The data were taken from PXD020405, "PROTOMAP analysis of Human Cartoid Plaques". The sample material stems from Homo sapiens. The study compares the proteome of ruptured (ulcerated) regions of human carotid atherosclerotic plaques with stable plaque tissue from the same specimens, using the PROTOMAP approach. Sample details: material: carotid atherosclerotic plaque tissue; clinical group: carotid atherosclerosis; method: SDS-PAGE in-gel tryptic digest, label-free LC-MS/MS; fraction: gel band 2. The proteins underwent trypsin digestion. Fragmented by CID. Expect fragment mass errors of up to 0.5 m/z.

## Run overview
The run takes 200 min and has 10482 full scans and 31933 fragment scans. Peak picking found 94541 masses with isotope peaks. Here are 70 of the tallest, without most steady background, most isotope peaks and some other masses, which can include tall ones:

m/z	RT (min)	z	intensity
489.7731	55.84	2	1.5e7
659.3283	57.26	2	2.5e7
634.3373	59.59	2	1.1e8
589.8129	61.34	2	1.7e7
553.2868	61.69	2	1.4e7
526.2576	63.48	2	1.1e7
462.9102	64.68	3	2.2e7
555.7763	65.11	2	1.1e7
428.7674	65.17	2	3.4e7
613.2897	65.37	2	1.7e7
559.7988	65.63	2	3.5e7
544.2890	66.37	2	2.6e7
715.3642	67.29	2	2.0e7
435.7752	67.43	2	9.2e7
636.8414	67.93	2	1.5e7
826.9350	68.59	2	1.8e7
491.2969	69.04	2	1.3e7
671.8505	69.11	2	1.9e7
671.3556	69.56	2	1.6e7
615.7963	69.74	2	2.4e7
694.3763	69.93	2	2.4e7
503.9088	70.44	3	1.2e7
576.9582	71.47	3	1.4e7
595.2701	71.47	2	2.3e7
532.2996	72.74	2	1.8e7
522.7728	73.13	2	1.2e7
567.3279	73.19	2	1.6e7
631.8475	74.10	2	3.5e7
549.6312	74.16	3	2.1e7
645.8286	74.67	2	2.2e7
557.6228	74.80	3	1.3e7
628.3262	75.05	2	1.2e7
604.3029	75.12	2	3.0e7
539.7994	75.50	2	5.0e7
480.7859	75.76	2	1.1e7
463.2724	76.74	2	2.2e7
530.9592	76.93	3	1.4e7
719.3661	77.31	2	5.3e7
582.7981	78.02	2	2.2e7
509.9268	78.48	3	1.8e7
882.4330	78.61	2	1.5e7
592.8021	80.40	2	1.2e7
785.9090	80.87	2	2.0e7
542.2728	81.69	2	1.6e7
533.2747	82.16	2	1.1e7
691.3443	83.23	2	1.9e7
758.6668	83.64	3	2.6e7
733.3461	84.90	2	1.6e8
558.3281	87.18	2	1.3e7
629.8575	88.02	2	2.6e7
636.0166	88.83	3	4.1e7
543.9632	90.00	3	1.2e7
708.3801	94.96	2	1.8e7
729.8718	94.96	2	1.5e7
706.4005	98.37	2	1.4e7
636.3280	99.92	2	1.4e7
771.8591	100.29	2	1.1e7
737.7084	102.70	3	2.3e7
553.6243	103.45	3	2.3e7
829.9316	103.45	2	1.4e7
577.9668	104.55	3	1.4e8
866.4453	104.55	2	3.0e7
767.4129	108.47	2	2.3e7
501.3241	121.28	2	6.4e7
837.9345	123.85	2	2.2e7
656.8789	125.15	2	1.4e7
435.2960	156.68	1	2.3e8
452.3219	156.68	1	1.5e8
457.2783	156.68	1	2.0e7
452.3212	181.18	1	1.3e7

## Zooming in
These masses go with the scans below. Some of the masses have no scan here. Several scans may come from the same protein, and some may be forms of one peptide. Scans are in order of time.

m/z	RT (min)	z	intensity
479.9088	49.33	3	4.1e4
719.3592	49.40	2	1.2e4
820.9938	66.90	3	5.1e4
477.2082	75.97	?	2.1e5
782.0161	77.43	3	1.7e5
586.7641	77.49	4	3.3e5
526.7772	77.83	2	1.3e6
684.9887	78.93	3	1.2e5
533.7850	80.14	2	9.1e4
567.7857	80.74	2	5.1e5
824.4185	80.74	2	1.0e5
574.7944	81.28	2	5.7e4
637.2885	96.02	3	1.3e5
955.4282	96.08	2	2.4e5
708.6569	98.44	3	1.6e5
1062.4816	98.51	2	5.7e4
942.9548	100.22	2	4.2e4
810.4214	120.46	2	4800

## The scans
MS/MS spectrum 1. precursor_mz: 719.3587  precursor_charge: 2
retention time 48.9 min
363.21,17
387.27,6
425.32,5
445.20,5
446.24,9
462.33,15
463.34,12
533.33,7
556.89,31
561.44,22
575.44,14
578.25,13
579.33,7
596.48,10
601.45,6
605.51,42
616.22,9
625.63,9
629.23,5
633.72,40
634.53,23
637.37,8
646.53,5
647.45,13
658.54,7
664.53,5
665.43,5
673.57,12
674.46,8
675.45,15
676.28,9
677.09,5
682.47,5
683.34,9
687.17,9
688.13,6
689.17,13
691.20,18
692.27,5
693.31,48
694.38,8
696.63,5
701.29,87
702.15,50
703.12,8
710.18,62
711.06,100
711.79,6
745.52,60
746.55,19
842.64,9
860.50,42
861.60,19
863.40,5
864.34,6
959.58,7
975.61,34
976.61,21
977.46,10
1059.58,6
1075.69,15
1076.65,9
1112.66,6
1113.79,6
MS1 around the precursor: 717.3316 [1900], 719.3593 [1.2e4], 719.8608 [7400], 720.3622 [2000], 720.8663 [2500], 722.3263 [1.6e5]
Peptide: GNGPHDN[Deamidated]GIIVSTR (confidence 0.90)
Identified fragments:
ion	m/z
y3	363.21
y4	462.33
y5	575.44
y7	745.52
y8	860.50
y9	975.61
y10	1112.66
y10^2	556.89
y11^2	605.51
y12^2	633.72
y13^2	691.20
b6	578.25
b7	693.31
b9	863.40
b11	1075.69
y11-H2O^2	596.48
b5-NH3	446.24
b10-NH3	959.58
parent-H2O^2	710.18
b7 iso1	694.38
y7 iso1	746.55
y8 iso1	861.60
y9 iso1	976.61
b11 iso1	1076.65
y10 iso1	1113.79

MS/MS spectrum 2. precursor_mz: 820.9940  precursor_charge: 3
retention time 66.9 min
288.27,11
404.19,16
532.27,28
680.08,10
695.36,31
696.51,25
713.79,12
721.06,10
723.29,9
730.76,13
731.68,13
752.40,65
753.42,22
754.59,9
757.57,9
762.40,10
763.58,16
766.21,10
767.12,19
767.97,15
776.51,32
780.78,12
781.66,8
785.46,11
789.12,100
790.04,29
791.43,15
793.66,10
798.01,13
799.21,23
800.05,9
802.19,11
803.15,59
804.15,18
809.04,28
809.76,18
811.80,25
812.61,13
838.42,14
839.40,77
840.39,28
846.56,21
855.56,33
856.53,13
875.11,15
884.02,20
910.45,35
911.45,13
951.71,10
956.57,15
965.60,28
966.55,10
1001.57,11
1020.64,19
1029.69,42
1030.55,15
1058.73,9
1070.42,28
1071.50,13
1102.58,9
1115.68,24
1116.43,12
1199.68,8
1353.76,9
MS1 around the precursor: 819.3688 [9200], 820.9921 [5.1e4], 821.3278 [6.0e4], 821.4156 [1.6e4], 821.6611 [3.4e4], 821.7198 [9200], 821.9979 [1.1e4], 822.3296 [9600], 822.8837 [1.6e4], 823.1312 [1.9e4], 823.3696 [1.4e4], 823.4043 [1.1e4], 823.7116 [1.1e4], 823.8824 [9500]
Peptide: C[Propionamide]HPGTGVDYTC[Carbamidomethyl]EC[Carbamidomethyl]ASGYQGDGR (confidence 0.65)
Identified fragments:
ion	m/z
y4	404.19
y5	532.27
y6	695.36
y7	752.40
y8	839.40
y9	910.45
y10	1070.42
y13^2	730.76
b7	723.29
b8	838.42
b9	1001.57
b10	1102.58
b13^2	776.51
b14^2	811.80
b15^2	855.56
b16^2	884.02
b17^2	965.60
b18^2	1029.69
b20^2	1115.68
b15-H2O^2	846.56
b17-H2O^2	956.57
b18-H2O^2	1020.64
y7 iso1	753.42
y8 iso1	840.39
y9 iso1	911.45
y10 iso1	1071.50

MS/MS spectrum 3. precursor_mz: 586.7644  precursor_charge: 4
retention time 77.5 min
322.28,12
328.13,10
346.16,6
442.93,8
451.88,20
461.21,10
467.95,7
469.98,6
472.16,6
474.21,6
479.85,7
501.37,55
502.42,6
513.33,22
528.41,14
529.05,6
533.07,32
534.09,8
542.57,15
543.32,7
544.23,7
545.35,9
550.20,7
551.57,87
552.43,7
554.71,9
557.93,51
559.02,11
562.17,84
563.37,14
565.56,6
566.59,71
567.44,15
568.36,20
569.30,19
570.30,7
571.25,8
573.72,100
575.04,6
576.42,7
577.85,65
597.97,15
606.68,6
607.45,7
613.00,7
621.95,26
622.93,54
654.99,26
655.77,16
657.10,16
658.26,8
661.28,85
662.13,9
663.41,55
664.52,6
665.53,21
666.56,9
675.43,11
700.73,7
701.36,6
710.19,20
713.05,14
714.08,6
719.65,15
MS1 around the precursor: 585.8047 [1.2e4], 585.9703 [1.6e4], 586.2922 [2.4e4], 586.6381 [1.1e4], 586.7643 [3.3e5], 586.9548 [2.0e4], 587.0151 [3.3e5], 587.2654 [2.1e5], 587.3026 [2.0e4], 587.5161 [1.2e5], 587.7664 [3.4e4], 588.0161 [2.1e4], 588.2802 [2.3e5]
Peptide: ESM[Oxidation]DTINHASQLVEQAHDM[Oxidation]R (confidence 0.99)
Identified fragments:
ion	m/z
y2	322.28
y7^2	451.88
y8^2	501.37
y9^2	557.93
y10^2	621.95
y11^2	665.53
y16^3	622.93
y17^3	661.28
b4-H2O	461.21
b5-H2O	562.17
y14^3 or b10^2	551.57

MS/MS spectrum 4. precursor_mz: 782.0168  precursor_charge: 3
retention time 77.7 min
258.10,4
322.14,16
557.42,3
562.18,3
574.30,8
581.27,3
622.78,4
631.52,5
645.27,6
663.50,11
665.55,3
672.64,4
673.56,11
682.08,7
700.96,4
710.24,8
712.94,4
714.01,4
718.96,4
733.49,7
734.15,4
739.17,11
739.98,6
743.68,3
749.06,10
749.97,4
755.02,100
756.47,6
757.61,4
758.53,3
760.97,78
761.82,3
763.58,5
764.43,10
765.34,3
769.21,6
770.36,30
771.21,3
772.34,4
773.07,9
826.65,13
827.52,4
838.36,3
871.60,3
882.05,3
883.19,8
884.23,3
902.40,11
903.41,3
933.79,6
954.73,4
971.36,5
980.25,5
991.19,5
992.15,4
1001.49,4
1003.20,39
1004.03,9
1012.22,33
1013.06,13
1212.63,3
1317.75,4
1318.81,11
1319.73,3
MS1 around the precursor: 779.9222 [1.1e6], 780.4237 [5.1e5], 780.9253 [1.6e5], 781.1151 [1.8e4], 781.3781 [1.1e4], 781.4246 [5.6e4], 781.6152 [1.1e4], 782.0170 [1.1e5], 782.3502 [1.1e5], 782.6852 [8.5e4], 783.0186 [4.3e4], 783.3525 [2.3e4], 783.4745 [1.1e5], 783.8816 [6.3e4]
Peptide: ESM[Oxidation]DTINHASQLVEQAHDM[Oxidation]R (confidence 0.99)
Identified fragments:
ion	m/z
y2	322.14
y4	574.30
y5	645.27
y7	902.40
y8	1001.49
y11^2	665.55
y12^2	700.96
y14^2	826.65
y17^2	991.19
y18^3	710.24
y19^3	739.17
b18^2	1012.22
b5-H2O	562.18
b12-H2O^2	663.50
b18-H2O^2	1003.20
y7 iso1	903.41

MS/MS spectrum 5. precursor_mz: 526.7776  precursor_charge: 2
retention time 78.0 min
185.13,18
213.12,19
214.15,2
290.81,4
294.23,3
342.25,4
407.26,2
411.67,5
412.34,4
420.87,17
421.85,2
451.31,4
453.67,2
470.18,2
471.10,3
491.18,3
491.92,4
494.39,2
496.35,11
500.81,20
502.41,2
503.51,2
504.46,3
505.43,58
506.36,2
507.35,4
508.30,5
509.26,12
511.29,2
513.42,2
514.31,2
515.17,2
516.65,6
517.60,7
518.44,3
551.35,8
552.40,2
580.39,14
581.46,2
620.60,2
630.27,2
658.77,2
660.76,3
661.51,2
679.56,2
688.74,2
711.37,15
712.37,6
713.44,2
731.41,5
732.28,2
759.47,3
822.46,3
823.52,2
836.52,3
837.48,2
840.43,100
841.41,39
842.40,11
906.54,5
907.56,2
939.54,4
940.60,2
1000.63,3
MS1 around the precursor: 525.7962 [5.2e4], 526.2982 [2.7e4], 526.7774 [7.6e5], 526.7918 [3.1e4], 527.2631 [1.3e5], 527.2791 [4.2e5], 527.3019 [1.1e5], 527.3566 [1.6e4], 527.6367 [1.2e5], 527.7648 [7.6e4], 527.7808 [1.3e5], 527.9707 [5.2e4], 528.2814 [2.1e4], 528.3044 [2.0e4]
Peptide: LVEC[Carbamidomethyl]GSLFK (confidence 0.99)
Identified fragments:
ion	m/z
y2	294.23
y3	407.26
y4	494.39
y5	551.35
y6	711.37
y7	840.43
y7^2	420.87
y8	939.54
b2	213.12
b3	342.25
b4	502.41
b7	759.47
b8	906.54
y7-H2O	822.46
a2	185.13
a7	731.41
y5 iso1	552.40
y6 iso1	712.37
y7 iso1	841.41
b8 iso1	907.56
y8 iso1	940.60

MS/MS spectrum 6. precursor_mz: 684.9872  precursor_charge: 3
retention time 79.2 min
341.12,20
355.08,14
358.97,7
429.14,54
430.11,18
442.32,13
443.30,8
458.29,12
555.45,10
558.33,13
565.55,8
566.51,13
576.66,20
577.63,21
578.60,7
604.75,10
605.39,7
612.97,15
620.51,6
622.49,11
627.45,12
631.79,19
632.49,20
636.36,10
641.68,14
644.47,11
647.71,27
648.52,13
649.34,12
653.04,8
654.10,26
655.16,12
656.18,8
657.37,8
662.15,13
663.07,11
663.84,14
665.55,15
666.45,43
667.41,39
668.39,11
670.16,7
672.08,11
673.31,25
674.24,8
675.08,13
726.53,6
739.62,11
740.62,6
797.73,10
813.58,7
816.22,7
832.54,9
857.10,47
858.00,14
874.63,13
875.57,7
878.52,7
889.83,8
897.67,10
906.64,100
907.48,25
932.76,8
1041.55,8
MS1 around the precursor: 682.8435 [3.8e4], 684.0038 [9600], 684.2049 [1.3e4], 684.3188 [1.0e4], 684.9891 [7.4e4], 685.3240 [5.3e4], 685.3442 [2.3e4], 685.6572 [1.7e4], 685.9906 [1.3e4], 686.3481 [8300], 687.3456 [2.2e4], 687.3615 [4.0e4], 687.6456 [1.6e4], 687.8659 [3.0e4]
Peptide: IQVSM[Oxidation]M[Oxidation]FDGQSAVEVHSR (confidence 0.99)
Identified fragments:
ion	m/z
y5	627.45
y6	726.53
y12^2	666.45
y14^2	813.58
y15^2	857.10
y16^2	906.64
b3	341.12
b9	1041.55
b5-NH3	558.33

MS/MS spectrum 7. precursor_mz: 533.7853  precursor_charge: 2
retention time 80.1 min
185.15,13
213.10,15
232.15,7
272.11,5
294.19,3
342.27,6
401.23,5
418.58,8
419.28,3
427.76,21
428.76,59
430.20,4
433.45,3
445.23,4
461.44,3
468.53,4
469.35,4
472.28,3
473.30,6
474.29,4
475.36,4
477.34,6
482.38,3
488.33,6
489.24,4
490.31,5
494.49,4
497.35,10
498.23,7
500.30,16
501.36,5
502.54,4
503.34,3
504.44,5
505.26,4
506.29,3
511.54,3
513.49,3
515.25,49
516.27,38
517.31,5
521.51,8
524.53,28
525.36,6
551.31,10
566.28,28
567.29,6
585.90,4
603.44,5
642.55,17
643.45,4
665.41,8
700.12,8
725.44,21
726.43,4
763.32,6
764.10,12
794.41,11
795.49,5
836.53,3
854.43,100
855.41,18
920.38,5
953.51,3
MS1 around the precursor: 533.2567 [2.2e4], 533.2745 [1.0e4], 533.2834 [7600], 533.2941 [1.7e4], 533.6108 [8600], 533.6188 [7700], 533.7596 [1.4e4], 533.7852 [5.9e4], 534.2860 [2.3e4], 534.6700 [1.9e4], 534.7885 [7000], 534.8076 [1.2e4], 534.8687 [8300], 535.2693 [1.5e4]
Relative to scan 5, this peptide measures about 14.02 Da heavier. Recurring here: that scan's b2, b3, y2 and y5. Moved by the same mass, divided by the ion's charge: scan 5's b8 to 920.38, y6 to 725.44, y7 to 854.43, y7^2 to 427.76, y8 to 953.51.
Peptide: LVEC[Propionamide]GSLFK (confidence 0.90)
Identified fragments:
ion	m/z
y2	294.19
y5	551.31
y6	725.44
y7	854.43
y7^2	427.76
y8	953.51
b2	213.10
b3	342.27
b8	920.38
a2	185.15
y6 iso1	726.43
y7 iso1	855.41

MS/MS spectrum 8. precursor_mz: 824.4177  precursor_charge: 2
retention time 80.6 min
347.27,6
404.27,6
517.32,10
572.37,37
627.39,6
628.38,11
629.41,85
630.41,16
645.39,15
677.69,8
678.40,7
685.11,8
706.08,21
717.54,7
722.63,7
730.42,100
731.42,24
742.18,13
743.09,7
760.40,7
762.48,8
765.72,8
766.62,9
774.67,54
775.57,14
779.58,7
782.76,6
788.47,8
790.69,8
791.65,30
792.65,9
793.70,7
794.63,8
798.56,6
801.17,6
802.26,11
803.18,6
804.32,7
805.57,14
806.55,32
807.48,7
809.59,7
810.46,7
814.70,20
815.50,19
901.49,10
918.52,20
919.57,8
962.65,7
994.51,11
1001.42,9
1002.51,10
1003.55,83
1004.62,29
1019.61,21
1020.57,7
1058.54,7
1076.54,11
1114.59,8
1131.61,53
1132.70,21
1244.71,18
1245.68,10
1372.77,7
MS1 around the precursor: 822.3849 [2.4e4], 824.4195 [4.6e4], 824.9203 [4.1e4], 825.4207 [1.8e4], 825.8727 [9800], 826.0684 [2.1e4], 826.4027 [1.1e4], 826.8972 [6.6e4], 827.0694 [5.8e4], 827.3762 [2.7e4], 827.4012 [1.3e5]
Peptide: FGAQLQC[Propionamide]VTGPQATR (confidence 0.75)
Identified fragments:
ion	m/z
y3	347.27
y5	572.37
y6	629.41
y7	730.42
y9	1003.55
y10	1131.61
y11	1244.71
y13^2	722.63
b4	404.27
b5	517.32
b6	645.39
b8	918.52
b9	1019.61
b10	1076.54
y10-NH3	1114.59
b6-H2O	627.39
b6-NH3	628.38
b8-NH3	901.49
b9-NH3	1002.51
b10-H2O	1058.54
y6 iso1	630.41
y7 iso1	731.42
b8 iso1	919.57
y9 iso1	1004.62
b9 iso1	1020.57
y10 iso1	1132.70
y11 iso1	1245.68

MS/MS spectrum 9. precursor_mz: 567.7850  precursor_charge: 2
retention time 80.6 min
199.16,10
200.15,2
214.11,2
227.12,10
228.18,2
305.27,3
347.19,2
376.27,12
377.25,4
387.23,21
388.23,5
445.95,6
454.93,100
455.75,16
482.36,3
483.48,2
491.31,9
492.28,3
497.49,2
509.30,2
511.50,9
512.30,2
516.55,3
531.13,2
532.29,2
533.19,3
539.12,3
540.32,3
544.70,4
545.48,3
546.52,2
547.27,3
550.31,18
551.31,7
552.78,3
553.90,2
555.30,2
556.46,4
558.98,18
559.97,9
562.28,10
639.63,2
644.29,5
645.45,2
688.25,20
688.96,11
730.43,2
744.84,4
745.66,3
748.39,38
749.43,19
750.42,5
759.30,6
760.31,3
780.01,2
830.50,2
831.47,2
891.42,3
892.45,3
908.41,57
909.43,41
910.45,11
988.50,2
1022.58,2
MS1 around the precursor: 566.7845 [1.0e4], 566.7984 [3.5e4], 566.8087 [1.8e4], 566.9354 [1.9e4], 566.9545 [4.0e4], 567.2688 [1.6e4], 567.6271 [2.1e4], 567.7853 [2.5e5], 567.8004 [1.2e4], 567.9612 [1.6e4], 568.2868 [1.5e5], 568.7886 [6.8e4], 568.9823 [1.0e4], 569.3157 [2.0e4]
Peptide: LLC[Carbamidomethyl]WADAGTK (confidence 0.99)
Identified fragments:
ion	m/z
y3	305.27
y4	376.27
y5	491.31
y6	562.28
y7	748.39
y8	908.41
y8^2	454.93
y9^2	511.50
b2	227.12
b3	387.23
b5	644.29
b6	759.30
b7	830.50
b9	988.50
y8-NH3	891.42
b4-H2O	555.30
a2	199.16
parent-H2O^2	558.98
y4 iso1	377.25
b3 iso1	388.23
y5 iso1	492.28
b5 iso1	645.45
y7 iso1	749.43
b6 iso1	760.31
y8 iso1	909.43

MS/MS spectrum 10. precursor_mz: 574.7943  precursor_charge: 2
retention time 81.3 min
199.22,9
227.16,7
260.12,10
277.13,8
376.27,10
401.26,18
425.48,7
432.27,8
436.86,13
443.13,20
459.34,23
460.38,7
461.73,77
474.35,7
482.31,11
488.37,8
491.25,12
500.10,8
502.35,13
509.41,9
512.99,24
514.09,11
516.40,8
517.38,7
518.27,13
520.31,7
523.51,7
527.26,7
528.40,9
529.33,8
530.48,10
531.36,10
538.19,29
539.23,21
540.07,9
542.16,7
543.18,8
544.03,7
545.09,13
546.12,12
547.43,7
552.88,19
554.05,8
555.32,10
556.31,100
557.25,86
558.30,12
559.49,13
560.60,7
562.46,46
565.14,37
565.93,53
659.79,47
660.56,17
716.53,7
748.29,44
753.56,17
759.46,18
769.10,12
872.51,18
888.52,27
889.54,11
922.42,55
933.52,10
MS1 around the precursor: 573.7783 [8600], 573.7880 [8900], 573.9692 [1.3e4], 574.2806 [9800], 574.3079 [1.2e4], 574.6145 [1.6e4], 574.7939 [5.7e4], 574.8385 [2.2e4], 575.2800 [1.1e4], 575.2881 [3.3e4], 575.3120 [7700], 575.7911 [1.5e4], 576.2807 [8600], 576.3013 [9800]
Against scan 9, this peptide measures about 14.02 Da heavier. The peaks in common include that scan's b2, y4, y5, y6 and y7. Moved by the same mass, divided by the ion's charge: scan 9's b3 to 401.26, y8 to 922.42, y8^2 to 461.73, y9^2 to 518.27.
Peptide: LLC[Propionamide]WADAGTK (confidence 0.90)
Identified fragments:
ion	m/z
y4	376.27
y5	491.25
y6	562.46
y7	748.29
y8	922.42
y8^2	461.73
y9^2	518.27
b2	227.16
b3	401.26
y5-NH3	474.35
a2	199.22
parent-H2O^2	565.93

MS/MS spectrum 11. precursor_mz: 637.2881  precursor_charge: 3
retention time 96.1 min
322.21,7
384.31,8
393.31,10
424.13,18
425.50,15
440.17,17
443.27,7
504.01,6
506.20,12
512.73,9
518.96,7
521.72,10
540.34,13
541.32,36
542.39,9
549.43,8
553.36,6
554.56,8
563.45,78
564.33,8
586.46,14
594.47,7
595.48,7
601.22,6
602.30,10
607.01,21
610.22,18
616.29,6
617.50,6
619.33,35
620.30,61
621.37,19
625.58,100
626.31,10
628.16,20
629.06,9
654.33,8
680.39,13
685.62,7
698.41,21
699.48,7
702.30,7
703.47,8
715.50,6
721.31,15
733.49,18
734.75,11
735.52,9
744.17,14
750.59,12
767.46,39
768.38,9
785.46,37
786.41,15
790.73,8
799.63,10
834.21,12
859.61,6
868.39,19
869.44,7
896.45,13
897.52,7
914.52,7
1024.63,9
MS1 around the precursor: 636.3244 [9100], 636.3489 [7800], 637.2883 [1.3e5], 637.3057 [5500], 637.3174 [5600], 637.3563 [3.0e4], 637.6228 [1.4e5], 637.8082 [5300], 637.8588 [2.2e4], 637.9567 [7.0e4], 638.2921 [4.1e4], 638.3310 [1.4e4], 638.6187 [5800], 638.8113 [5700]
Peptide: FM[Oxidation]EPVTM[Oxidation]QESGTFAFR (confidence 0.99)
Identified fragments:
ion	m/z
y2	322.21
y3	393.31
y4	540.34
y6	698.41
y7	785.46
y8	914.52
y9^2	521.72
y10^2	595.48
y13^2	744.17
b3	424.13
b5	620.30
b6	721.31
b7	868.39
b9^2	563.45
b10^2	607.01
y6-H2O	680.39
y7-H2O	767.46
y8-H2O	896.45
y10-H2O^2	586.46
b5-H2O	602.30
b11-H2O^2	626.31
b5 iso1	621.37
y6 iso1	699.48
y7 iso1	786.41
b7 iso1	869.44
y8-H2O iso1	897.52

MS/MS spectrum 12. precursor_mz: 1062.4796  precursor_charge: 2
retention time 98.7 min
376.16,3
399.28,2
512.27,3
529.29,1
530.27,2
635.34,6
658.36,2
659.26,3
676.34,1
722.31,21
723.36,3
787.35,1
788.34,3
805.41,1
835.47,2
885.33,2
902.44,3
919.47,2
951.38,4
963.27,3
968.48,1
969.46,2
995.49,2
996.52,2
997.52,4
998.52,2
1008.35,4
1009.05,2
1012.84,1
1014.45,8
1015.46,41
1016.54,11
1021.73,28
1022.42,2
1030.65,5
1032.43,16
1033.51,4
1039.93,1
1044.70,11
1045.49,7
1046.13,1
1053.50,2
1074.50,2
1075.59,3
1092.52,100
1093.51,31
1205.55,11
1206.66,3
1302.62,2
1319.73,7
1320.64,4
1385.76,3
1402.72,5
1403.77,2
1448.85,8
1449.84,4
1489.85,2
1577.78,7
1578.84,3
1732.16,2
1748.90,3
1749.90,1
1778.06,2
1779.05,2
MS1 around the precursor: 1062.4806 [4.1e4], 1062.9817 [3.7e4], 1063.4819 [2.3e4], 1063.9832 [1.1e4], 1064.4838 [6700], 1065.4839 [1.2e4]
Peptide: QAM[Oxidation]SLEENLPC[Carbamidomethyl]ISC[Carbamidomethyl]VSNR (confidence 0.99)
Identified fragments:
ion	m/z
y3	376.16
y5	635.34
y6	722.31
y7	835.47
y8	995.49
y9	1092.52
y10	1205.55
y11	1319.73
y12	1448.85
y13	1577.78
y15	1778.06
y16^2	963.27
b6	676.34
b7	805.41
b8	919.47
b9	1032.43
b12	1402.72
b13	1489.85
b15	1748.90
y9-NH3	1075.59
b5-H2O	529.29
b5-NH3	530.27
b6-H2O	658.36
b6-NH3	659.26
b7-NH3	788.34
b8-NH3	902.44
b9-H2O	1014.45
b9-NH3	1015.46
b12-NH3	1385.76
y6 iso1	723.36
b9-NH3 iso1	1016.54
b9 iso1	1033.51
y9 iso1	1093.51
y10 iso1	1206.66
y11 iso1	1320.64
b12 iso1	1403.77
y12 iso1	1449.84
y13 iso1	1578.84
b15 iso1	1749.90
y15 iso1	1779.05

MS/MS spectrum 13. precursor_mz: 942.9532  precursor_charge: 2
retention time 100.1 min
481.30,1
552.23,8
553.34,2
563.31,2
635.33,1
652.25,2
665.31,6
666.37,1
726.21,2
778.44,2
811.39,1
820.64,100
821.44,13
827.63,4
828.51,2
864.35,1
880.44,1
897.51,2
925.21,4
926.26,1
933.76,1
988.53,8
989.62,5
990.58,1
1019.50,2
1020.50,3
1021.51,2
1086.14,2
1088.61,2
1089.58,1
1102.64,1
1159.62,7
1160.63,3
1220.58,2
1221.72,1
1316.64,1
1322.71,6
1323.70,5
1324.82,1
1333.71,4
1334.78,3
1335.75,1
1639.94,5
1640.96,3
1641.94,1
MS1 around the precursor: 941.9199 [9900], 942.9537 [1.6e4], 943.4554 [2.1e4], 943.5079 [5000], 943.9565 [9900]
Peptide: C[Propionamide]APGYYGNPLLIGSTC[Carbamidomethyl]K (confidence 0.75)
Identified fragments:
ion	m/z
y5	552.23
y6	665.31
y7	778.44
y9	988.53
y11	1159.62
y12	1322.71
y15	1639.94
y15^2	820.64
b8	897.51
b11	1220.58
b12	1333.71
y5 iso1	553.34
y6 iso1	666.37
y9 iso1	989.62
y11 iso1	1160.63
b11 iso1	1221.72
y12 iso1	1323.70
b12 iso1	1334.78
y15 iso1	1640.96

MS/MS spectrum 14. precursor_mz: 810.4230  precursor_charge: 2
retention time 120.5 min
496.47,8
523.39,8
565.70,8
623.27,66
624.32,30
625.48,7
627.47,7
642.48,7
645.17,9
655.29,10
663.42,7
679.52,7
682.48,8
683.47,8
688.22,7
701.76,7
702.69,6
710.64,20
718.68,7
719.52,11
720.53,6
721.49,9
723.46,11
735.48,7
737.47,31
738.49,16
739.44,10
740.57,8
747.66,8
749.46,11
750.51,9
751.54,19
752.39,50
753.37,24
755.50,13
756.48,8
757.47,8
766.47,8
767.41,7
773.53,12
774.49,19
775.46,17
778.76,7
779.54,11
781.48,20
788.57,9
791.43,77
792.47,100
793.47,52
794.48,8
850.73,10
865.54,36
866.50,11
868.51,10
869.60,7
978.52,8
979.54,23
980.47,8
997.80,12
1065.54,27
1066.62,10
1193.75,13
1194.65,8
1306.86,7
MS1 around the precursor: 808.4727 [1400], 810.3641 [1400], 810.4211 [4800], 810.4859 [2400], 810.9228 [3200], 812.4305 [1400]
Peptide: SILLQSLIEGM[Oxidation]EDR (confidence 0.99)
Identified fragments:
ion	m/z
y5	623.27
y6	752.39
y7	865.54
y8	978.52
y9	1065.54
y10	1193.75
y11	1306.86
y12^2	710.64
b6	642.48
b7	755.50
b8	868.51
b9	997.80
y6-NH3	735.48
b7-H2O	737.47
b8-H2O	850.73
b9-H2O	979.54
y5 iso1	624.32
y6 iso1	753.37
b7 iso1	756.48
y7 iso1	866.50
b8 iso1	869.60
b9-H2O iso1	980.47
y9 iso1	1066.62
y10 iso1	1194.65

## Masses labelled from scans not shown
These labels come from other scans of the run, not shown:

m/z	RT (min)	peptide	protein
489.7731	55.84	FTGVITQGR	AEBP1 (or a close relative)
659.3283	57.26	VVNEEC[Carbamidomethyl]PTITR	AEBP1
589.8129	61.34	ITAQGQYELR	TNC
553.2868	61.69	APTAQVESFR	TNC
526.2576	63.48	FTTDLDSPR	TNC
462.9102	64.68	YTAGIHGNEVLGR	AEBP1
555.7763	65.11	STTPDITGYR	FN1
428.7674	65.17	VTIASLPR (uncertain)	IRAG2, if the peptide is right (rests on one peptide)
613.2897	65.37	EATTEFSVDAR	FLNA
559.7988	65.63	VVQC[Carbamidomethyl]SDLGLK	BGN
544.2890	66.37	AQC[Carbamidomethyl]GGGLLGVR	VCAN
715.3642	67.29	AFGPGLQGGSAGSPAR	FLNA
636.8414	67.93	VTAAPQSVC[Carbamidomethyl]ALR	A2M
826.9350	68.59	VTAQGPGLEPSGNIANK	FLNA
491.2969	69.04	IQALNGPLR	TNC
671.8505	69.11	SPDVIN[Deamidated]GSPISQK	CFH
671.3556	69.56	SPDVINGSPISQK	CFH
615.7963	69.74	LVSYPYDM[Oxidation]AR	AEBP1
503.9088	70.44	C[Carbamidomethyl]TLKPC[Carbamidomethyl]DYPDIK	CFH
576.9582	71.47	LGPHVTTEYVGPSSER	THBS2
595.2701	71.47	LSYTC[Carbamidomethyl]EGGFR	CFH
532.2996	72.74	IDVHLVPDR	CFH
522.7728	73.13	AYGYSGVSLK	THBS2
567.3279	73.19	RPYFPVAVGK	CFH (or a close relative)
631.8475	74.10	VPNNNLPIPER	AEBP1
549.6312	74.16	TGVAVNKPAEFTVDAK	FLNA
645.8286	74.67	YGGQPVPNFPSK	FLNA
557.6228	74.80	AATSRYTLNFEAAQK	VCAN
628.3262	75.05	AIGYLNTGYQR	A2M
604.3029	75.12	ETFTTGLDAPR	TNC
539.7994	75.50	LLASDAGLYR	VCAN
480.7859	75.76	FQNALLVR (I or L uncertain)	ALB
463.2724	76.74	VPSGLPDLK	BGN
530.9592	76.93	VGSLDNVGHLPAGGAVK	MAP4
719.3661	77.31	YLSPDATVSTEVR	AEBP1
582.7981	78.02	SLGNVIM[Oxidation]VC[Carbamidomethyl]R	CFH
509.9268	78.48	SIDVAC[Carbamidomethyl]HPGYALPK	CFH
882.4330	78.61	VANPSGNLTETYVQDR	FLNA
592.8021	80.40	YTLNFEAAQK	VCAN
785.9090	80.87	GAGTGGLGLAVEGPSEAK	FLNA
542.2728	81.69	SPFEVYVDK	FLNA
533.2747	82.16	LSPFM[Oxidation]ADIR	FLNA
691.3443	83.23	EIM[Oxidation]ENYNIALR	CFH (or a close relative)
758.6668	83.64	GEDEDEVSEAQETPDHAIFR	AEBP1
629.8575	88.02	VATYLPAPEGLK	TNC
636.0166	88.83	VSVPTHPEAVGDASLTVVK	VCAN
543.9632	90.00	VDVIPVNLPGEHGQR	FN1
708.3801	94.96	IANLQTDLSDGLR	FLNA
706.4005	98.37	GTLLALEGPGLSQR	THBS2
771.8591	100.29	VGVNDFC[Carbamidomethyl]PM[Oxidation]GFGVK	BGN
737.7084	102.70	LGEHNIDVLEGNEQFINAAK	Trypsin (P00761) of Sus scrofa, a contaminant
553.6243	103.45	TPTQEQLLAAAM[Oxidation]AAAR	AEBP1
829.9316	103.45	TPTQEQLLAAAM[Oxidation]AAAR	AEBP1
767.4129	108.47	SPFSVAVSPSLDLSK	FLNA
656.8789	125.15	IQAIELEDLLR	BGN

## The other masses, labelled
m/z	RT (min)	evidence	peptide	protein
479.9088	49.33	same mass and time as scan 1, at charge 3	GNGPHDN[Deamidated]GIIVSTR	PLXNB2
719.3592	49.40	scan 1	GNGPHDN[Deamidated]GIIVSTR	PLXNB2
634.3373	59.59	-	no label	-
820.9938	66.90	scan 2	C[Propionamide]HPGTGVDYTC[Carbamidomethyl]EC[Carbamidomethyl]ASGYQGDGR (uncertain)	NID2, if the peptide is right
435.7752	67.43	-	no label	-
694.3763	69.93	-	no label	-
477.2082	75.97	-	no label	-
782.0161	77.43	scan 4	ESM[Oxidation]DTINHASQLVEQAHDM[Oxidation]R	LAMA4
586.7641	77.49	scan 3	ESM[Oxidation]DTINHASQLVEQAHDM[Oxidation]R	LAMA4
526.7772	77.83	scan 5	LVEC[Carbamidomethyl]GSLFK	PLXNB2
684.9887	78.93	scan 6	IQVSM[Oxidation]M[Oxidation]FDGQSAVEVHSR	LAMA4
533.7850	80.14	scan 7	LVEC[Propionamide]GSLFK	PLXNB2
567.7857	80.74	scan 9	LLC[Carbamidomethyl]WADAGTK	NID2
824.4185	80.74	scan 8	FGAQLQC[Propionamide]VTGPQATR (uncertain)	PLXNB2, if the peptide is right
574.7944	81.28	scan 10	LLC[Propionamide]WADAGTK	NID2
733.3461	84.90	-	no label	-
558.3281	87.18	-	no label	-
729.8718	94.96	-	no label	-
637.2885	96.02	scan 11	FM[Oxidation]EPVTM[Oxidation]QESGTFAFR	PLXNB2
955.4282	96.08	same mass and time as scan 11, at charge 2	FM[Oxidation]EPVTM[Oxidation]QESGTFAFR	PLXNB2
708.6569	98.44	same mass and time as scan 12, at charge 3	QAM[Oxidation]SLEENLPC[Carbamidomethyl]ISC[Carbamidomethyl]VSNR	PLXNB2
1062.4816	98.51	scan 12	QAM[Oxidation]SLEENLPC[Carbamidomethyl]ISC[Carbamidomethyl]VSNR	PLXNB2
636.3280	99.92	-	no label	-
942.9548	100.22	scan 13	C[Propionamide]APGYYGNPLLIGSTC[Carbamidomethyl]K (uncertain)	LAMA4, if the peptide is right
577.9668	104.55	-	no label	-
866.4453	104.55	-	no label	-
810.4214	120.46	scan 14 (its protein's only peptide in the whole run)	SILLQSLIEGM[Oxidation]EDR	ZFYVE16 (rests on one peptide)
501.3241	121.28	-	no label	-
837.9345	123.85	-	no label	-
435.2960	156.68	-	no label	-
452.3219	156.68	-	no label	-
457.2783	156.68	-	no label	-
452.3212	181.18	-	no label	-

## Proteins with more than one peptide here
- Scans 1, 5, 7, 11 and 12: 4 peptides of Plexin-B2 (PLXNB2, O15031). These scans cover residues 109-117, 173-186, 617-634 and 709-724 of its 1838 residues. Scan 8 may belong here too.
- Scans 3, 4 and 6: 2 peptides of Laminin subunit alpha-4 (LAMA4, Q16363). These scans cover residues 373-392 and 832-849 of its 1823 residues. Scan 13 may belong here too.